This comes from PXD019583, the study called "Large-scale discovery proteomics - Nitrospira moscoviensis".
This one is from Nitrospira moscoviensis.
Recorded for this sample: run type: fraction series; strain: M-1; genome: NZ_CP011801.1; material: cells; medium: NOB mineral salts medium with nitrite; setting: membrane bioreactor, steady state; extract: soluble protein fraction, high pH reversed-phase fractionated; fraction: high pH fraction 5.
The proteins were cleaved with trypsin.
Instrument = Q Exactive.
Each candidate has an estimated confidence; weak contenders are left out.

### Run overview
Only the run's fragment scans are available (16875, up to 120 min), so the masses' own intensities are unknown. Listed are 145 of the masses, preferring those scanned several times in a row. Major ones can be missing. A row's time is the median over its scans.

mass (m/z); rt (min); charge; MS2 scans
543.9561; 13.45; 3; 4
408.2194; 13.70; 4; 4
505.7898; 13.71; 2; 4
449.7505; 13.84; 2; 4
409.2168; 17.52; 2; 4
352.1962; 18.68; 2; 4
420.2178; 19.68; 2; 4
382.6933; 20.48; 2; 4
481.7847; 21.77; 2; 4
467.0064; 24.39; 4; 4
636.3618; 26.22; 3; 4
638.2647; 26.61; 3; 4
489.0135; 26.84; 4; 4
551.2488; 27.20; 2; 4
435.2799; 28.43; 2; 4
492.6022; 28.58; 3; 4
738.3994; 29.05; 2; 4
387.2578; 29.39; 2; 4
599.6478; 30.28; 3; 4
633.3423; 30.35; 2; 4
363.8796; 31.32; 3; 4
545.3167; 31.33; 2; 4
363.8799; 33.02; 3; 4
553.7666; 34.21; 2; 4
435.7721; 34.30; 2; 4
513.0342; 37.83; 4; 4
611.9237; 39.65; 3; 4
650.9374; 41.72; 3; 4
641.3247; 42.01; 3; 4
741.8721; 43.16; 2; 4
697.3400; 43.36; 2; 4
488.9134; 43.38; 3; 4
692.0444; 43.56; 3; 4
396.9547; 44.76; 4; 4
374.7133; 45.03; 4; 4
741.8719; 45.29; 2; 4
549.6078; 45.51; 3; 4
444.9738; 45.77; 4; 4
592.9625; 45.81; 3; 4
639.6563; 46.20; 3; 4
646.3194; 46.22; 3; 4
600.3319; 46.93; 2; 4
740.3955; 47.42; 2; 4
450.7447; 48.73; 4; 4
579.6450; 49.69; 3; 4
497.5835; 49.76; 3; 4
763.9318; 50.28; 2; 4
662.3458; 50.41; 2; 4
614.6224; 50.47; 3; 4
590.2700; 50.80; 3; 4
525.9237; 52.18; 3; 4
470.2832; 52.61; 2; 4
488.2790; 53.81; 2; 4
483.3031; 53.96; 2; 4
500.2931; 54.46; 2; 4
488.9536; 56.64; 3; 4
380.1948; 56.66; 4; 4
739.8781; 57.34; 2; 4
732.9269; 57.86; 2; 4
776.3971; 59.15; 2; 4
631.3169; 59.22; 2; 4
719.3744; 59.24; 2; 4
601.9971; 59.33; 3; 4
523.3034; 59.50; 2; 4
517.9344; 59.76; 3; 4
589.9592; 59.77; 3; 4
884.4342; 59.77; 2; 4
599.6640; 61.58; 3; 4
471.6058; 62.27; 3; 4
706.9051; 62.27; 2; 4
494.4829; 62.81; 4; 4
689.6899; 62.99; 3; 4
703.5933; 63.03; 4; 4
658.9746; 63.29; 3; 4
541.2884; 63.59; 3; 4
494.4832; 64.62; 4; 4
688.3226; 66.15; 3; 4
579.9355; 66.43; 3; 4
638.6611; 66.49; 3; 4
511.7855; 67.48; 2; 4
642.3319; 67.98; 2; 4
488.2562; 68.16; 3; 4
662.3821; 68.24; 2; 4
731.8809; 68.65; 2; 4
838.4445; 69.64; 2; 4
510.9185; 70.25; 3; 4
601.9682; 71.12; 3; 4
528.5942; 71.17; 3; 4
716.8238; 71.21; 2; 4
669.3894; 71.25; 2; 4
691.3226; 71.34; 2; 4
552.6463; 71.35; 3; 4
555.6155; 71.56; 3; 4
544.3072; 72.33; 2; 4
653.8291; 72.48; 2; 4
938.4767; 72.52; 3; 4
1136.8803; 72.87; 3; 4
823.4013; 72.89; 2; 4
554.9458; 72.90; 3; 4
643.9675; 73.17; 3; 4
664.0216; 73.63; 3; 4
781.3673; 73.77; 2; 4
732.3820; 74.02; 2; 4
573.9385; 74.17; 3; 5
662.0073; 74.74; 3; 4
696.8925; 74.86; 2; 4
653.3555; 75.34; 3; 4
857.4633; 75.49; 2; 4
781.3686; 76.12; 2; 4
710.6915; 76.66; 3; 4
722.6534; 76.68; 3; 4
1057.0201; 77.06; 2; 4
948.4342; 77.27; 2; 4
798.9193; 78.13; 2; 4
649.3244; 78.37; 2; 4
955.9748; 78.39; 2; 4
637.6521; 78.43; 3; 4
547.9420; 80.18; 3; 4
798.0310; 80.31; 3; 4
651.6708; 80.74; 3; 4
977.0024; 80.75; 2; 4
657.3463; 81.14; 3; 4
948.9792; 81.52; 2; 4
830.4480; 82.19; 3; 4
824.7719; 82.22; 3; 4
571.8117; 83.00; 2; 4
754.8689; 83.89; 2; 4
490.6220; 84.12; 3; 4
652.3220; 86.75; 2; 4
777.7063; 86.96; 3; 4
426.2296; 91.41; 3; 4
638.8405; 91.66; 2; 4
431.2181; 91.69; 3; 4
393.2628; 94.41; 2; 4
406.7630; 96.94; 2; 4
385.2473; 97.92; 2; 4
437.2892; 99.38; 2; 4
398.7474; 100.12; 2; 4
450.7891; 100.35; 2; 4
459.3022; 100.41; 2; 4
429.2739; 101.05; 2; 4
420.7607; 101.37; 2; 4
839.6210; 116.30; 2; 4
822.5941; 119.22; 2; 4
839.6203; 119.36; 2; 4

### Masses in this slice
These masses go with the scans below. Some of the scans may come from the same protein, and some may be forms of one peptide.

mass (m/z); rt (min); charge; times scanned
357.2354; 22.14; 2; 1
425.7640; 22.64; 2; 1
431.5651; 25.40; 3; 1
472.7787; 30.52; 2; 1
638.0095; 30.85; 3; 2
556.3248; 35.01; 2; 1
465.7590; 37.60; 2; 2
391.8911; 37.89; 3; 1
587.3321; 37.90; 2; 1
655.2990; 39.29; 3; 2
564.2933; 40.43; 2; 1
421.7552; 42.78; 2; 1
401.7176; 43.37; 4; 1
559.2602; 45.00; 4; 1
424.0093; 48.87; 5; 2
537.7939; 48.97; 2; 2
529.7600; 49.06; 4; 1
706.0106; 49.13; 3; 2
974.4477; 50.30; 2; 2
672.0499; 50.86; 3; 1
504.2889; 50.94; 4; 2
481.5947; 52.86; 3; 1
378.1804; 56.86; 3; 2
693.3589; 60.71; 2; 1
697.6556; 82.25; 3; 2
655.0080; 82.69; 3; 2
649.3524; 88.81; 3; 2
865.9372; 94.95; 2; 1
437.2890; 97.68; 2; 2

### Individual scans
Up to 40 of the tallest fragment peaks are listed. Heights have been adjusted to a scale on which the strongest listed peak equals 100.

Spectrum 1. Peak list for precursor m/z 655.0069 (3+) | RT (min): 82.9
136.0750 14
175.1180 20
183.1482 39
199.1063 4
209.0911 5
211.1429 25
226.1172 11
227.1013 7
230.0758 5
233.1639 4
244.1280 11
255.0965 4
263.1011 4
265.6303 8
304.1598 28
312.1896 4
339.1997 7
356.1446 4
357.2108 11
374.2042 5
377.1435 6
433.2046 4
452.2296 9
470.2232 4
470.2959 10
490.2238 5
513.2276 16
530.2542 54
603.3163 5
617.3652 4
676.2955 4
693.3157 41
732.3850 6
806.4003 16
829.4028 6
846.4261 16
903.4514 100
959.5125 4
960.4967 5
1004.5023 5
Call: DKILFDNLTPLYPEER - very strong
Fragment ions: 175.12 [y1+]; 304.16 [y2+]; 433.20 [y3+]; 530.25 [y4+]; 265.63 [y4++]; 693.32 [y5+]; 806.40 [y6+]; 903.45 [y7+]; 452.23 [y7++]; 1004.50 [y8+]; 244.13 [b2+]; 357.21 [b3+]; 470.30 [b4+]; 617.37 [b5+]; 732.39 [b6+]; 846.43 [b7+]; 959.51 [b8+]; 513.23 [y4-NH3+]; 676.30 [y5-NH3+]; 226.12 [b2-H2O+]; 227.10 [b2-NH3+]; 339.20 [b3-H2O+]; 829.40 [b7-NH3+]; 183.15 [internal-PL-CO]; 199.11 [internal-TP]; 211.14 [internal-PL]; 230.08 [internal-DN]; 263.10 [internal-FD]; 312.19 [internal-LTP]; 356.14 [internal-PEE]; 374.20 [internal-PLY]; 377.14 [internal-FDN]; 490.22 [internal-LFDN]; 136.08 [immonium Y]

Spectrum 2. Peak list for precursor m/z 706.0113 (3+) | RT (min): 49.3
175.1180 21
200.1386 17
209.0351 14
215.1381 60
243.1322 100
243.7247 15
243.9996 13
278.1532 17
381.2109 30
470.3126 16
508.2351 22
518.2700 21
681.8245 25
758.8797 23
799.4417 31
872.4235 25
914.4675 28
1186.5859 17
Call: IEMPEHGGTHIDAPIHFSK - strong
Fragment ions: 381.21 [y3+]; 518.27 [y4+]; 799.44 [y7+]; 914.47 [y8+]; 758.88 [y14++]; 243.13 [b2+]; 215.14 [a2+]

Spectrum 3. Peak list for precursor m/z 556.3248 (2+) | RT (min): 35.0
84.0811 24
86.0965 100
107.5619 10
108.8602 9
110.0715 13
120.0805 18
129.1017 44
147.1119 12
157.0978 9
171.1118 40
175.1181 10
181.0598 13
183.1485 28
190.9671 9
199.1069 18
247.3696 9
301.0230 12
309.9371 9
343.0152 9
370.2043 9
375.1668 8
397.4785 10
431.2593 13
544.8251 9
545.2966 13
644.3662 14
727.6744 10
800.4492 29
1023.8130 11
Call: TPIGVVNVNAK - very strong
Fragment ions: 147.11 [y1+]; 431.26 [y4+]; 545.30 [y5+]; 644.37 [y6+]; 800.45 [y8+]; 199.11 [b2+]; 129.10 [y1-H2O+]; 171.11 [a2+]; 157.10 [internal-GV]; 370.20 [internal-GVVN]; 84.08 [immonium K-NH3]; 86.10 [immonium L/I]

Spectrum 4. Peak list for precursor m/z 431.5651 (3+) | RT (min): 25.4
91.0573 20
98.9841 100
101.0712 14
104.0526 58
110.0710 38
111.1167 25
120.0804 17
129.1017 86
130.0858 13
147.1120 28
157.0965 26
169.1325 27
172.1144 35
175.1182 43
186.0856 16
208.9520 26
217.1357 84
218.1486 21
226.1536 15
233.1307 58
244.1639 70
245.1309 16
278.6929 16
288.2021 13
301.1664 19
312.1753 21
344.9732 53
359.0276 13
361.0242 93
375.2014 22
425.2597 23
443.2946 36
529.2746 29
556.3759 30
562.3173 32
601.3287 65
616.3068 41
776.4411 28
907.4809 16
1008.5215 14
Call: VGQTMTLHIHR - very strong
Fragment ions: 175.12 [y1+]; 312.18 [y2+]; 425.26 [y3+]; 562.32 [y4+]; 776.44 [y6+]; 907.48 [y7+]; 1008.52 [y8+]; 157.10 [b2+]; 129.10 [a2+]; 101.07 [immonium Q]; 104.05 [immonium M]; 110.07 [immonium H]

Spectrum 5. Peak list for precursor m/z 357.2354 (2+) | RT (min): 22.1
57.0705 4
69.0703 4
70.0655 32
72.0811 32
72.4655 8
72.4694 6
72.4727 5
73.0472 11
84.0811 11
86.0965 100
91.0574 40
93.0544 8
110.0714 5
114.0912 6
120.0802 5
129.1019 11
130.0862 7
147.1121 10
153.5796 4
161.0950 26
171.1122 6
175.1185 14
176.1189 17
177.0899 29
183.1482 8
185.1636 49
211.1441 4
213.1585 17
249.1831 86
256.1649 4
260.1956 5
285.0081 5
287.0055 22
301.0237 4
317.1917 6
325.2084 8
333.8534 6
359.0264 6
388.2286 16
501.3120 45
Call: LVLAAAR - strong
Fragment ions: 175.12 [y1+]; 317.19 [y3+]; 388.23 [y4+]; 501.31 [y5+]; 213.16 [b2+]; 185.16 [a2+]; 256.16 [internal-LAA]; 72.08 [immonium V]; 86.10 [immonium L/I]

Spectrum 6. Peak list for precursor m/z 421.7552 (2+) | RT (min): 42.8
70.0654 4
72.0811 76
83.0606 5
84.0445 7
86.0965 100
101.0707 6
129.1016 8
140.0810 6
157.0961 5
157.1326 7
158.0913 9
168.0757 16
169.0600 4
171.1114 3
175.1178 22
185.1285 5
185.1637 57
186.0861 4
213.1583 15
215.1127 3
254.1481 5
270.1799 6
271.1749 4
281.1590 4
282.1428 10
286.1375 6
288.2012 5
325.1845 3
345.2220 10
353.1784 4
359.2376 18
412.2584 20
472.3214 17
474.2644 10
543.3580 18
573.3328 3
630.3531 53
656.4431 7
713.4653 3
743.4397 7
Call: VLGVELGR - very strong
Fragment ions: 175.12 [y1+]; 345.22 [y3+]; 474.26 [y4+]; 573.33 [y5+]; 630.35 [y6+]; 743.44 [y7+]; 213.16 [b2+]; 270.18 [b3+]; 158.09 [y1-NH3+]; 215.11 [y2-NH3+]; 185.16 [a2+]; 129.10 [internal-GV-CO]; 157.10 [internal-GV]; 171.11 [internal-LG]; 286.14 [internal-GVE]; 72.08 [immonium V]; 84.04 [immonium E-H2O]; 86.10 [immonium L/I]
Probable second peptide in the scan: QGLALALR [z=2] - 186.09 [b2+]; 288.20 [y2+]; 359.24 [y3+]; 472.32 [y4+]; 543.36 [y5+]; 656.44 [y6+]; 713.47 [y7+]

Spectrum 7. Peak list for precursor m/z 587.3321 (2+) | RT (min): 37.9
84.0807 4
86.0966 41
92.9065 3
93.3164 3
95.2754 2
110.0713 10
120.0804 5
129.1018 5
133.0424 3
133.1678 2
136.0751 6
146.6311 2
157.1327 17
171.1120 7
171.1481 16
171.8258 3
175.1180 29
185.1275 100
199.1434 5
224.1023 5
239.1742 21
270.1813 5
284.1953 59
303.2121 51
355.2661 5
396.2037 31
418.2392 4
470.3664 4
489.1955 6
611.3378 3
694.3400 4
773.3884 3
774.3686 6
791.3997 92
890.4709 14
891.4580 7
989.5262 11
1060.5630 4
Call: IAVVPFEDKR - very strong
Fragment ions: 175.12 [y1+]; 303.21 [y2+]; 418.24 [y3+]; 791.40 [y6+]; 396.20 [y6++]; 890.47 [y7+]; 1060.56 [y9+]; 185.13 [b2+]; 284.20 [b3+]; 773.39 [y6-H2O+]; 774.37 [y6-NH3+]; 157.13 [a2+]; 171.11 [internal-AV]; 171.15 [internal-VV-CO]; 199.14 [internal-VV]; 270.18 [internal-AVV]; 489.20 [internal-PFED]; 84.08 [immonium K-NH3]; 86.10 [immonium L/I]; 120.08 [immonium F]

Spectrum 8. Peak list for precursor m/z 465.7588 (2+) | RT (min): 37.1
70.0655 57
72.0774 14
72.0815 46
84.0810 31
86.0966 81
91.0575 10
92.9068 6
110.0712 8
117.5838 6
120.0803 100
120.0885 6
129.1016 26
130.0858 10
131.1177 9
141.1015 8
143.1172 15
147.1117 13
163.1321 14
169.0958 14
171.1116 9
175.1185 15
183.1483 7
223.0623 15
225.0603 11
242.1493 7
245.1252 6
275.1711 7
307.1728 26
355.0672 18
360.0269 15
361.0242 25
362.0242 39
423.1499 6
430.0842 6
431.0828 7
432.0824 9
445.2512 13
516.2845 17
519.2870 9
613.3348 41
Call: GLFPAAAQR - very strong
Fragment ions: 175.12 [y1+]; 445.25 [y4+]; 516.28 [y5+]; 613.33 [y6+]; 307.17 [y6++]; 171.11 [b2+]; 143.12 [a2+]; 141.10 [internal-PA-CO]; 169.10 [internal-PA]; 245.13 [internal-FP]; 70.07 [immonium P]; 86.10 [immonium L/I]; 120.08 [immonium F]

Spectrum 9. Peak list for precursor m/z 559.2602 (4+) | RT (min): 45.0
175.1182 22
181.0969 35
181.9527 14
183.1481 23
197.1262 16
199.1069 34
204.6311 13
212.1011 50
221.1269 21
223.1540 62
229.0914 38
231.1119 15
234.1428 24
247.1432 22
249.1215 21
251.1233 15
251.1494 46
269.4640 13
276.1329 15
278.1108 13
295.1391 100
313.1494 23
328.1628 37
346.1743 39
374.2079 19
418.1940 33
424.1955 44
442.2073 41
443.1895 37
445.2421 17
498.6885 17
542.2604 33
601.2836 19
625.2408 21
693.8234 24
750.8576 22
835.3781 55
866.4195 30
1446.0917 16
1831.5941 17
Call: NNVMFQIAN(deam)HSDDSTVRER - weak; else NNVMFQ(deam)IANHSDDSTVRER - very weak; else NNVMFQIANHSDDSTVRER picked at isotope +1 - very weak
Either deamidation, or the instrument picked a heavier isotope.
Fragment ions for the first candidate: 175.12 [y1+]; 374.21 [y6++]; 601.28 [y10++]; 750.86 [y13++]; 229.09 [b2+]; 328.16 [b3+]

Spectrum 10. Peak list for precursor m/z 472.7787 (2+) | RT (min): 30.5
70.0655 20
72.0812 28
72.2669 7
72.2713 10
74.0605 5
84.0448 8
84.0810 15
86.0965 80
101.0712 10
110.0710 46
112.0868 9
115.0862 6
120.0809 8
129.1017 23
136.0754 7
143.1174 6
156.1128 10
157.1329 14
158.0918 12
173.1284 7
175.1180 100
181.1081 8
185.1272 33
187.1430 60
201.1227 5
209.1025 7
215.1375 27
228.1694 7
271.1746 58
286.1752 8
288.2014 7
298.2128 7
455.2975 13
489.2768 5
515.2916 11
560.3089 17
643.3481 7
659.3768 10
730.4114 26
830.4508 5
Call: TLAVASINR - very strong
Fragment ions: 175.12 [y1+]; 489.28 [y4+]; 560.31 [y5+]; 659.38 [y6+]; 730.41 [y7+]; 215.14 [b2+]; 286.18 [b3+]; 158.09 [y1-NH3+]; 74.06 [a1+]; 187.14 [a2+]; 157.13 [internal-LA-CO]; 173.13 [internal-SI-CO]; 185.13 [internal-LA]; 201.12 [internal-SI]; 72.08 [immonium V]; 86.10 [immonium L/I]; 112.09 [immonium R-NH3]

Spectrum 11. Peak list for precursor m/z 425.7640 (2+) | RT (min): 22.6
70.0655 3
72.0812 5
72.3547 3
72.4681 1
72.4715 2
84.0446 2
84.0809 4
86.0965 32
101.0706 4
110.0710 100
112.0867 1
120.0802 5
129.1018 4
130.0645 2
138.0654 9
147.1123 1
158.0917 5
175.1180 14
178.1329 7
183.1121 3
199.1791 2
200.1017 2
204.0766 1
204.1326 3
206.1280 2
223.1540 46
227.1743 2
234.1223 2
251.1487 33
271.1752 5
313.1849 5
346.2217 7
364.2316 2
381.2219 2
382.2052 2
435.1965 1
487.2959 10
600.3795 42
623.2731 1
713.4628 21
Call: HLIAQLR - very strong
Fragment ions: 175.12 [y1+]; 487.30 [y4+]; 600.38 [y5+]; 713.46 [y6+]; 251.15 [b2+]; 364.23 [b3+]; 158.09 [y1-NH3+]; 271.18 [y2-NH3+]; 346.22 [b3-H2O+]; 223.15 [a2+]; 199.18 [internal-LI-CO]; 200.10 [internal-AQ]; 227.17 [internal-LI]; 313.18 [internal-IAQ]; 84.04 [immonium Q-NH3]; 86.10 [immonium L/I]; 101.07 [immonium Q]; 110.07 [immonium H]; 112.09 [immonium R-NH3]

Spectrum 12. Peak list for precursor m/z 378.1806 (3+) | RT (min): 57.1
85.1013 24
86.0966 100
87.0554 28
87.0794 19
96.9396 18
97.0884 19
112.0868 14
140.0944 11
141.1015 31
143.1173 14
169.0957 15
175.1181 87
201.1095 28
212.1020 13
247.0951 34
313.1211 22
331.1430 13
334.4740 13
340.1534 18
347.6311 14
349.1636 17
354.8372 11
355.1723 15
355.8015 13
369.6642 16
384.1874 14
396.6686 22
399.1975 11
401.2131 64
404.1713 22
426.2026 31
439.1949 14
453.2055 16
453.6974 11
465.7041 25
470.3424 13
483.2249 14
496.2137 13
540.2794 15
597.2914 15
Call: none found

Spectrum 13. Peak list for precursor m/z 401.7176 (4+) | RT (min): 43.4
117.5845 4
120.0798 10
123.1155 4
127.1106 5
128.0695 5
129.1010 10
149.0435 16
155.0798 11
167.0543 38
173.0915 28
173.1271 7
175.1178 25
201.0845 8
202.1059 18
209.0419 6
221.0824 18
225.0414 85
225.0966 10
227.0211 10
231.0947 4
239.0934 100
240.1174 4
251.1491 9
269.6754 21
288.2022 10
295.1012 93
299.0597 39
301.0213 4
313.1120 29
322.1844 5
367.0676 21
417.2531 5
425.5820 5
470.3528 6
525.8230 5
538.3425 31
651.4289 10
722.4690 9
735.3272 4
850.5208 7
Call: AEESHSLQALHILR - very strong
Fragment ions: 175.12 [y1+]; 288.20 [y2+]; 538.34 [y4+]; 269.68 [y4++]; 651.43 [y5+]; 722.47 [y6+]; 850.52 [y7+]; 525.82 [y9++]; 425.58 [y11+++]; 201.08 [b2+]; 417.25 [y7-NH3++]; 173.09 [a2+]; 322.18 [internal-ALH]

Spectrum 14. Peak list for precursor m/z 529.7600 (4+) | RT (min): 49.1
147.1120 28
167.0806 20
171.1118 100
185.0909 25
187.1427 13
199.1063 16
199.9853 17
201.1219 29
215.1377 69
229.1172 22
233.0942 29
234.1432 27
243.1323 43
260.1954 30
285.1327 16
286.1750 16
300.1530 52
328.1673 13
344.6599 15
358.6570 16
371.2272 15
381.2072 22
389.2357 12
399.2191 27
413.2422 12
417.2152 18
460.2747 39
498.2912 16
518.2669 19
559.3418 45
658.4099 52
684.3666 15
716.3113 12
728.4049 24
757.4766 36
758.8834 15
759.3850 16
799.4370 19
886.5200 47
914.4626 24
The same neutral mass as scan 2, at another charge and at about the same time. The peaks in common include scan 2's b2+, y3+, y4+, y7+, y8+ and y14++.
Call: IEMPEHGGTHIDAPIHFSK - very strong
Fragment ions: 147.11 [y1+]; 234.14 [y2+]; 381.21 [y3+]; 518.27 [y4+]; 728.40 [y6+]; 799.44 [y7+]; 914.46 [y8+]; 758.88 [y14++]; 243.13 [b2+]; 215.14 [a2+]; 759.39 [y14++ isotope]
Probable second peptide in the scan: AVEVVVAELK [z=2] - 171.11 [b2+]; 260.20 [y2+]; 300.15 [b3+]; 389.24 [y3+]; 399.22 [b4+]; 460.27 [y4+]; 498.29 [b5+]; 559.34 [y5+]; 658.41 [y6+]; 757.48 [y7+]; 886.52 [y8+]

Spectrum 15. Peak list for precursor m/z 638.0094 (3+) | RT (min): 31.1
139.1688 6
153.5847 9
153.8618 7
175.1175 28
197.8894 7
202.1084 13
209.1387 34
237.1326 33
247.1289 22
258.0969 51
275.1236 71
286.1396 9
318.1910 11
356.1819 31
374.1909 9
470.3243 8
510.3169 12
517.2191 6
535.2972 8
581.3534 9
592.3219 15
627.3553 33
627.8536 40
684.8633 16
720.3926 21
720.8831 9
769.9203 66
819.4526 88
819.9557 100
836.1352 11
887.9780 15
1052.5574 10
Call: HHVVADLASQNAAAPVRR - strong
Fragment ions: 175.12 [y1+]; 535.30 [y10++]; 627.36 [y12++]; 684.86 [y13++]; 720.39 [y14++]; 769.92 [y15++]; 819.45 [y16++]; 887.98 [y17++]; 592.32 [y17+++]; 275.12 [b2+]; 374.19 [b3+]; 237.13 [b4++]; 510.32 [y4-NH3+]; 581.35 [y5-NH3+]; 1052.56 [y10-NH3+]; 356.18 [b3-H2O+]; 247.13 [a2+]; 286.14 [internal-VAD]; 627.85 [y12++ isotope]; 819.96 [y16++ isotope]

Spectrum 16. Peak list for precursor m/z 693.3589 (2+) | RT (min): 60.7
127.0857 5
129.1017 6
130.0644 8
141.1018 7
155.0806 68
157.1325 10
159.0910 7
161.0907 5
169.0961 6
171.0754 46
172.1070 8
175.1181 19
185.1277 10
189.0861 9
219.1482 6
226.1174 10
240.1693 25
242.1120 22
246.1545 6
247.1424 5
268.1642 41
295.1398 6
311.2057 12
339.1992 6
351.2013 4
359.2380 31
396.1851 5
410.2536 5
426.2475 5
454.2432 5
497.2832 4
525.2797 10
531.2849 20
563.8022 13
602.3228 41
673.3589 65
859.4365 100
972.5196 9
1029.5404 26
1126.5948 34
Call: TSAPGIWAAGDIAR - very strong
Fragment ions: 175.12 [y1+]; 246.15 [y2+]; 359.24 [y3+]; 531.28 [y5+]; 602.32 [y6+]; 673.36 [y7+]; 859.44 [y8+]; 972.52 [y9+]; 1029.54 [y10+]; 1126.59 [y11+]; 563.80 [y11++]; 189.09 [b2+]; 171.08 [b2-H2O+]; 242.11 [b3-H2O+]; 396.19 [b5-H2O+]; 161.09 [a2+]; 127.09 [internal-PG-CO]; 141.10 [internal-AP-CO]; 155.08 [internal-PG]; 157.13 [internal-IA-CO]; 169.10 [internal-AP]; 185.13 [internal-IA]; 226.12 [internal-APG]; 268.16 [internal-PGI]; 339.20 [internal-APGI]; 454.24 [internal-PGIW]; 525.28 [internal-PGIWA]; 159.09 [immonium W]

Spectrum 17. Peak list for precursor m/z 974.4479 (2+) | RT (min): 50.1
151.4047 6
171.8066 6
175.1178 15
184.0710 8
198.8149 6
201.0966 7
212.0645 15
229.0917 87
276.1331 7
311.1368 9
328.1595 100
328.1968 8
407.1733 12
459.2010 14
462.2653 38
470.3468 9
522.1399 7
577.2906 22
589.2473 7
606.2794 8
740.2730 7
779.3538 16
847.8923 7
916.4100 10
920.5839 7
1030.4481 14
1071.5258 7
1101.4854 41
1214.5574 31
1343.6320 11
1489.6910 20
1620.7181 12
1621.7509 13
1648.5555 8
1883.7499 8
Call: NNVMFQIANHSDDSTVR - very strong
Fragment ions: 175.12 [y1+]; 462.27 [y4+]; 577.29 [y5+]; 779.35 [y7+]; 916.41 [y8+]; 1030.45 [y9+]; 1101.49 [y10+]; 1214.56 [y11+]; 1489.69 [y13+]; 1620.72 [y14+]; 229.09 [b2+]; 328.16 [b3+]; 459.20 [b4+]; 212.06 [b2-NH3+]; 311.14 [b3-NH3+]; 589.25 [b5-NH3+]; 201.10 [a2+]; 276.13 [internal-FQ]; 407.17 [internal-MFQ]

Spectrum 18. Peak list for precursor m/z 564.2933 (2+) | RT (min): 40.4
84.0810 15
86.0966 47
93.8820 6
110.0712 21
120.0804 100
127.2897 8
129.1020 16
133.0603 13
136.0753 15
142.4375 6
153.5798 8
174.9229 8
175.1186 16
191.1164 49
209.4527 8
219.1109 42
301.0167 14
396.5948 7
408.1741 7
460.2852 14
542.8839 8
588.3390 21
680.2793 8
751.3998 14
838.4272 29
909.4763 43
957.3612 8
Call: FAASYQTIAR - very strong
Fragment ions: 175.12 [y1+]; 460.29 [y4+]; 588.34 [y5+]; 751.40 [y6+]; 838.43 [y7+]; 909.48 [y8+]; 219.11 [b2+]; 191.12 [a2+]; 86.10 [immonium L/I]; 120.08 [immonium F]; 136.08 [immonium Y]

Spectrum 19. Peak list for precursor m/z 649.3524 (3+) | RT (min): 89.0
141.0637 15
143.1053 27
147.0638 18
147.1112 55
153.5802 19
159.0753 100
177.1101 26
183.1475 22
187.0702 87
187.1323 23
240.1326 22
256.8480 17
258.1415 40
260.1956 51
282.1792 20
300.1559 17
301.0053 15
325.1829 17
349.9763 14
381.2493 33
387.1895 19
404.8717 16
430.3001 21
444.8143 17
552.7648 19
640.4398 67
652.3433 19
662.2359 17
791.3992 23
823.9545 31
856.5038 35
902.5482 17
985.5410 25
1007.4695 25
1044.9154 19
Call: DAISGLFEKETDPIAVIK - very strong
Fragment ions: 147.11 [y1+]; 260.20 [y2+]; 430.30 [y4+]; 640.44 [y6+]; 856.50 [y8+]; 985.54 [y9+]; 823.95 [y15++]; 187.07 [b2+]; 300.16 [b3+]; 387.19 [b4+]; 159.08 [a2+]; 240.13 [internal-EK-H2O]; 258.14 [internal-EK]; 282.18 [internal-PIA]; 381.25 [internal-PIAV]

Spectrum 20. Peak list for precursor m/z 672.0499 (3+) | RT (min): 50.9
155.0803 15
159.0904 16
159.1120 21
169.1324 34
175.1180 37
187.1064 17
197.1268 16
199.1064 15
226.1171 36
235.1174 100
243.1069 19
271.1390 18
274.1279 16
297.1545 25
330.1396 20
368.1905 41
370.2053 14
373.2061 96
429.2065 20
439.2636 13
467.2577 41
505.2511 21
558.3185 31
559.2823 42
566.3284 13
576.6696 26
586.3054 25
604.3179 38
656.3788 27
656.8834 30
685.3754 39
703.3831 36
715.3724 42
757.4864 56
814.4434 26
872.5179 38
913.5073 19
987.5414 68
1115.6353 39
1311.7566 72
Call: HPGAAAVVPVKDDGTVVLIR - strong
Fragment ions: 175.12 [y1+]; 757.49 [y7+]; 872.52 [y8+]; 987.54 [y9+]; 1115.64 [y10+]; 558.32 [y10++]; 1311.76 [y12+]; 656.38 [y12++]; 235.12 [b2+]; 505.25 [b6+]; 604.32 [b7+]; 703.38 [b8+]; 274.13 [b3-H2O+]; 586.31 [b7-H2O+]; 685.38 [b8-H2O+]; 155.08 [internal-PG]; 169.13 [internal-VP-CO]; 197.13 [internal-VP]; 226.12 [internal-PGA]; 271.14 [internal-GAAA]; 297.15 [internal-PGAA]; 368.19 [internal-PGAAA]; 467.26 [internal-PGAAAV]; 656.88 [y12++ isotope]
Probable second peptide in the scan: VSGGQVVGVWPEK [z=2] - 187.11 [b2+]; 373.21 [y3+]; 429.21 [b5+]; 559.28 [y4+]; 715.37 [y6+]; 814.44 [y7+]; 913.51 [y8+]

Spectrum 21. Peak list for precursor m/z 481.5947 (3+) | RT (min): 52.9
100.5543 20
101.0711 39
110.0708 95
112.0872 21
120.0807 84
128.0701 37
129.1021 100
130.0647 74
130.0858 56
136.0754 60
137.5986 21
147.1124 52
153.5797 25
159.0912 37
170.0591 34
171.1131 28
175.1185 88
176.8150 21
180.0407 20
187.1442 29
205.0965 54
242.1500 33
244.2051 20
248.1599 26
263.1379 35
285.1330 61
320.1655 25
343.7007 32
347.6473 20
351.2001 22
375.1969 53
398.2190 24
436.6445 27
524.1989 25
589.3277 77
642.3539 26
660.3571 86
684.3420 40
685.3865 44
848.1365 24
Call: FHLGQTVATIAER - very strong
Fragment ions: 175.12 [y1+]; 375.20 [y3+]; 589.33 [y5+]; 660.36 [y6+]; 285.13 [b2+]; 398.22 [b3+]; 684.34 [b6+]; 642.35 [y6-H2O+]; 101.07 [immonium Q]; 110.07 [immonium H]; 112.09 [immonium R-NH3]; 120.08 [immonium F]

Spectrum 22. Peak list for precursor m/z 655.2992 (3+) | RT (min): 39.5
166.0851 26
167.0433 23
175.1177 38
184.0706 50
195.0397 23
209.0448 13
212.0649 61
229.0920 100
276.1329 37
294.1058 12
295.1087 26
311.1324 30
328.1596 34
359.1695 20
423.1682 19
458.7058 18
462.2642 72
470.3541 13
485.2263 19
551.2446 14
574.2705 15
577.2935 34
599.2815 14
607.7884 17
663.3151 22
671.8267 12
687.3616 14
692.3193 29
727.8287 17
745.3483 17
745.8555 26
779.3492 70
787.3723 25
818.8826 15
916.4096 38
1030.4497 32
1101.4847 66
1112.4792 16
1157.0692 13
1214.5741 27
Against scan 17, the neutral mass is about 15.99 Da heavier. Recurring here: scan 17's y1+, y4+, y5+, y7+, y8+, y9+, y10+ and y11+.
Call: NNVM(ox)FQIANHSDDSTVR - very strong
Fragment ions: 175.12 [y1+]; 462.26 [y4+]; 577.29 [y5+]; 692.32 [y6+]; 779.35 [y7+]; 916.41 [y8+]; 458.71 [y8++]; 1030.45 [y9+]; 1101.48 [y10+]; 551.24 [y10++]; 1214.57 [y11+]; 607.79 [y11++]; 671.83 [y12++]; 745.35 [y13++]; 818.88 [y14++]; 229.09 [b2+]; 328.16 [b3+]; 599.28 [y11-NH3++]; 663.32 [y12-NH3++]; 212.06 [b2-NH3+]; 311.13 [b3-NH3+]; 276.13 [internal-FQ]; 295.11 [internal-M(ox)F]; 423.17 [internal-M(ox)FQ]; 745.86 [y13++ isotope]

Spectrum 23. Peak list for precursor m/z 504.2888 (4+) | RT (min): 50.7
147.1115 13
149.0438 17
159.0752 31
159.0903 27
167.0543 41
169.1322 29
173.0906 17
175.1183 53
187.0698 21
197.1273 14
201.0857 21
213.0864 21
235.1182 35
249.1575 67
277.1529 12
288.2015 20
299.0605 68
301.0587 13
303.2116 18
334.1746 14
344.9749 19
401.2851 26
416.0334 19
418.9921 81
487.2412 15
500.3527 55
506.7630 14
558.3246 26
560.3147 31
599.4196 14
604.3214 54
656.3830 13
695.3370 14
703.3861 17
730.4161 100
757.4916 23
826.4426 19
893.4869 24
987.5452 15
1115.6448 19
Same neutral mass as scan 20, at another charge and at about the same time. Recurring here: scan 20's b7+, b8+, y1+, y7+, y9+, y10+, y10++ and y12++.
Call: HPGAAAVVPVKDDGTVVLIR - very strong
Fragment ions: 175.12 [y1+]; 288.20 [y2+]; 401.29 [y3+]; 500.35 [y4+]; 599.42 [y5+]; 757.49 [y7+]; 987.55 [y9+]; 1115.64 [y10+]; 558.32 [y10++]; 656.38 [y12++]; 235.12 [b2+]; 604.32 [b7+]; 703.39 [b8+]; 487.24 [b6-H2O+]

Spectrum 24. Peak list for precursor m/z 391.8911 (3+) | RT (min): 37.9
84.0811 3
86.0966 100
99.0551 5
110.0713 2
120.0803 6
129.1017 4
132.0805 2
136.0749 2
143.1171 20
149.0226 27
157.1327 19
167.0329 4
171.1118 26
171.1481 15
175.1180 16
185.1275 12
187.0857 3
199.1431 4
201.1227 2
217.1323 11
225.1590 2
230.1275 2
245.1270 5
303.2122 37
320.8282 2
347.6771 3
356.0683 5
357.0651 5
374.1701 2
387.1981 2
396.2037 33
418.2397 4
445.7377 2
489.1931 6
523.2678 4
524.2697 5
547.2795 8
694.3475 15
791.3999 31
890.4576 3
Same neutral mass as scan 7, at another charge and at about the same time. Shared peaks include that scan's b2+, y1+, y2+, y3+, y6+ and y6++.
Call: IAVVPFEDKR - very strong
Fragment ions: 175.12 [y1+]; 303.21 [y2+]; 418.24 [y3+]; 547.28 [y4+]; 694.35 [y5+]; 347.68 [y5++]; 791.40 [y6+]; 396.20 [y6++]; 445.74 [y7++]; 185.13 [b2+]; 387.20 [y6-H2O++]; 157.13 [a2+]; 143.12 [internal-AV-CO]; 171.11 [internal-AV]; 171.15 [internal-VV-CO]; 199.14 [internal-VV]; 217.13 [internal-PF-CO]; 245.13 [internal-PF]; 374.17 [internal-PFE]; 489.19 [internal-PFED]; 84.08 [immonium K-NH3]; 86.10 [immonium L/I]; 120.08 [immonium F]

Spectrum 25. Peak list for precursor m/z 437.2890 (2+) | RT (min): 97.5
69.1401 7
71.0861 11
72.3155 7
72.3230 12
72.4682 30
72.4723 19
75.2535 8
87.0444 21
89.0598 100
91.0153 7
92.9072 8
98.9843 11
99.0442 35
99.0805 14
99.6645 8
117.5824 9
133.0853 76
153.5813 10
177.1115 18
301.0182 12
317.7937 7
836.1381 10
Call: unassigned

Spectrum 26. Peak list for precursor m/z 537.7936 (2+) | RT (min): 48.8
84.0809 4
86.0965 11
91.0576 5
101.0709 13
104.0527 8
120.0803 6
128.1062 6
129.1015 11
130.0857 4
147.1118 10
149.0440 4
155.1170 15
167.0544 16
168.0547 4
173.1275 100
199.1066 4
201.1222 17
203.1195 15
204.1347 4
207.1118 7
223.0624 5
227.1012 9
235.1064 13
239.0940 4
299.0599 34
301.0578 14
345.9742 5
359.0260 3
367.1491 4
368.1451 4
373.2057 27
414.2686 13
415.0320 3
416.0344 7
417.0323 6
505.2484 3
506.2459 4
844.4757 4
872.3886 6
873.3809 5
Call: VMDLTTPIGK - strong
Fragment ions: 147.11 [y1+]; 204.13 [y2+]; 414.27 [y4+]; 844.48 [y8+]; 129.10 [y1-H2O+]; 130.09 [y1-NH3+]; 203.12 [a2+]; 84.08 [immonium K-NH3]; 86.10 [immonium L/I]; 104.05 [immonium M]

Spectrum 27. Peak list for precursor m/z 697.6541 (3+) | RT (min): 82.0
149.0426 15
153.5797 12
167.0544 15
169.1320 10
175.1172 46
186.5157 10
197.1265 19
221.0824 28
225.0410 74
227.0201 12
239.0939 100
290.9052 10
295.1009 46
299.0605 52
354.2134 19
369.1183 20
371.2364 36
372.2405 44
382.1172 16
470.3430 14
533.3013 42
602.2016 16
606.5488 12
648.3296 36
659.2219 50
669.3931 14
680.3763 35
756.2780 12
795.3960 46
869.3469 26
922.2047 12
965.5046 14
Call: C(pyrocam)THYGGPLEQGLFDGTTVR - moderate
Fragment ions: 175.12 [y1+]; 533.30 [y5+]; 648.33 [y6+]; 795.40 [y7+]; 965.50 [y9+]; 382.12 [b3+]; 602.20 [b5+]; 659.22 [b6+]; 756.28 [b7+]; 869.35 [b8+]

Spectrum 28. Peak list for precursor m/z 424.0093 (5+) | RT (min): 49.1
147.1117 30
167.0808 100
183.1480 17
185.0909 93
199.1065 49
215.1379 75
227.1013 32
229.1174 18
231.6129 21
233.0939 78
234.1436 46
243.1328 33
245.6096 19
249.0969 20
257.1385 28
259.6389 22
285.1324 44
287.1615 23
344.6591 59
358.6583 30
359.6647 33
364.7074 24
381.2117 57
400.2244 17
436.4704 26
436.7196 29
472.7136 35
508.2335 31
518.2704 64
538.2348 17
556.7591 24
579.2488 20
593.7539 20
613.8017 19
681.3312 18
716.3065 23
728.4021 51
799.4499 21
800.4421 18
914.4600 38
The same neutral mass as scan 14, in a different charge state and at about the same time. Recurring here: scan 14's b2+, y1+, y2+, y3+, y4+, y6+, y7+ and y8+.
Call: IEMPEHGGTHIDAPIHFSK - strong
Fragment ions: 147.11 [y1+]; 234.14 [y2+]; 381.21 [y3+]; 518.27 [y4+]; 259.64 [y4++]; 728.40 [y6+]; 364.71 [y6++]; 799.45 [y7+]; 400.22 [y7++]; 914.46 [y8+]; 243.13 [b2+]; 215.14 [a2+]; 579.25 [internal-PEHGGT]

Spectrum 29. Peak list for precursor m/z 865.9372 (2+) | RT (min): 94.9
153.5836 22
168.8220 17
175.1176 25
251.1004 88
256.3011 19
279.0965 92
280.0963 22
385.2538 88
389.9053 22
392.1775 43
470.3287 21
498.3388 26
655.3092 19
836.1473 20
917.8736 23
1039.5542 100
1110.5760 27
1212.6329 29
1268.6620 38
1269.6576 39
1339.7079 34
Call: DYLAGTAPEEWIPLR - very strong
Fragment ions: 175.12 [y1+]; 385.25 [y3+]; 498.34 [y4+]; 1039.55 [y8+]; 1110.58 [y9+]; 1268.66 [y11+]; 1339.71 [y12+]; 279.10 [b2+]; 392.18 [b3+]; 251.10 [a2+]; 655.31 [internal-PEEWI]; 1269.66 [y11+ isotope]

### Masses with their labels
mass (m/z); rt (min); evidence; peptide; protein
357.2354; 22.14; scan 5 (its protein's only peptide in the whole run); LVLAAAR; bioD (rests on one peptide)
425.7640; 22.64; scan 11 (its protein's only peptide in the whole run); HLIAQLR; HTH cro/C1-type domain-containing protein (A0A0K2GA19) (rests on one peptide)
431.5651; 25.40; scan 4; VGQTMTLHIHR; DUF5666 domain-containing protein (A0A0K2GJD1)
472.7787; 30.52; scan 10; TLAVASINR; Ferredoxin--NAD(+) reductase (A0A0K2GA10)
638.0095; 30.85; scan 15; HHVVADLASQNAAAPVRR; DUF5666 domain-containing protein (A0A0K2GJD1)
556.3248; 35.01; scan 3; TPIGVVNVNAK; DUF5666 domain-containing protein (A0A0K2GJD1)
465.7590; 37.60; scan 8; GLFPAAAQR; Csm6 6H domain-containing protein (A0A0K2GJ71)
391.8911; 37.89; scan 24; IAVVPFEDKR; Lipoprotein (A0A0K2GHT1)
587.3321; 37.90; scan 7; IAVVPFEDKR; Lipoprotein (A0A0K2GHT1)
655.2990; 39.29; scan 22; NNVM(ox)FQIANHSDDSTVR; Lipoprotein (A0A0K2GHT1)
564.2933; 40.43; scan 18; FAASYQTIAR; Csm6 6H domain-containing protein (A0A0K2GJ71)
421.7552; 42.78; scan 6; VLGVELGR; Ferredoxin--NAD(+) reductase (A0A0K2GA10)
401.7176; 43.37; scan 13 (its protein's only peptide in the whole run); AEESHSLQALHILR; PIN domain-containing protein (A0A0K2G939) (rests on one peptide)
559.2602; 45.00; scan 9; NNVMFQIAN(deam)HSDDSTVRER (only a guess); Lipoprotein (A0A0K2GHT1), if the peptide is right
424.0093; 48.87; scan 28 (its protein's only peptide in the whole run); IEMPEHGGTHIDAPIHFSK; Putative cyclase (A0A0K2GCQ4) (rests on one peptide)
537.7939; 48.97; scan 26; VMDLTTPIGK; rho
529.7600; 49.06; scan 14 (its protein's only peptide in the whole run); IEMPEHGGTHIDAPIHFSK; Putative cyclase (A0A0K2GCQ4) (rests on one peptide)
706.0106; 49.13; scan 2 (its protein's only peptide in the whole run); IEMPEHGGTHIDAPIHFSK; Putative cyclase (A0A0K2GCQ4) (rests on one peptide)
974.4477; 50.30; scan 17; NNVMFQIANHSDDSTVR; Lipoprotein (A0A0K2GHT1)
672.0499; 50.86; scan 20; HPGAAAVVPVKDDGTVVLIR; nudF
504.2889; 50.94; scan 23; HPGAAAVVPVKDDGTVVLIR; nudF
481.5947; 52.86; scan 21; FHLGQTVATIAER; Ferredoxin--NAD(+) reductase (A0A0K2GA10)
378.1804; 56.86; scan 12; unknown; -
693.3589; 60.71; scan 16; TSAPGIWAAGDIAR; Ferredoxin--NAD(+) reductase (A0A0K2GA10)
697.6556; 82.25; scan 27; C(pyrocam)THYGGPLEQGLFDGTTVR (uncertain); Ferredoxin--NAD(+) reductase (A0A0K2GA10), if the peptide is right
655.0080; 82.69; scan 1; DKILFDNLTPLYPEER; rho
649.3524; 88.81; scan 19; DAISGLFEKETDPIAVIK; Phosphate transport regulator (A0A0K2G864)
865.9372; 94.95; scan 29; DYLAGTAPEEWIPLR; Ferredoxin--NAD(+) reductase (A0A0K2GA10)
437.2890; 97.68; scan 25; unknown; -

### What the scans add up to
- Scans 1 and 26: 2 peptides of Transcription termination factor Rho (rho, A0A0K2G8R5). These scans cover residues 137-152 and 166-175 of its 423 residues.
- Scans 3, 4 and 15: 3 peptides of DUF5666 domain-containing protein (NITMOv2_4586, A0A0K2GJD1). These scans cover residues 219-229 and 237-265 of its 327 residues.
- Scans 6, 10, 16, 21 and 29: 5 peptides of Ferredoxin--NAD(+) reductase (NITMOv2_1384, A0A0K2GA10). These scans cover residues 175-189, 309-316, 329-341, 388-401 and 485-493 of its 519 residues. Scan 27 may belong here too.
- Scans 7, 17, 22 and 24: 2 peptides of Lipoprotein (NITMOv2_4015, A0A0K2GHT1). These scans cover residues 46-55 and 139-155 of its 203 residues. Scan 9 may belong here too.
- Scans 8 and 18: 2 peptides of Csm6 6H domain-containing protein (NITMOv2_4618, A0A0K2GJ71). These scans cover residues 71-80 and 170-178 of its 418 residues.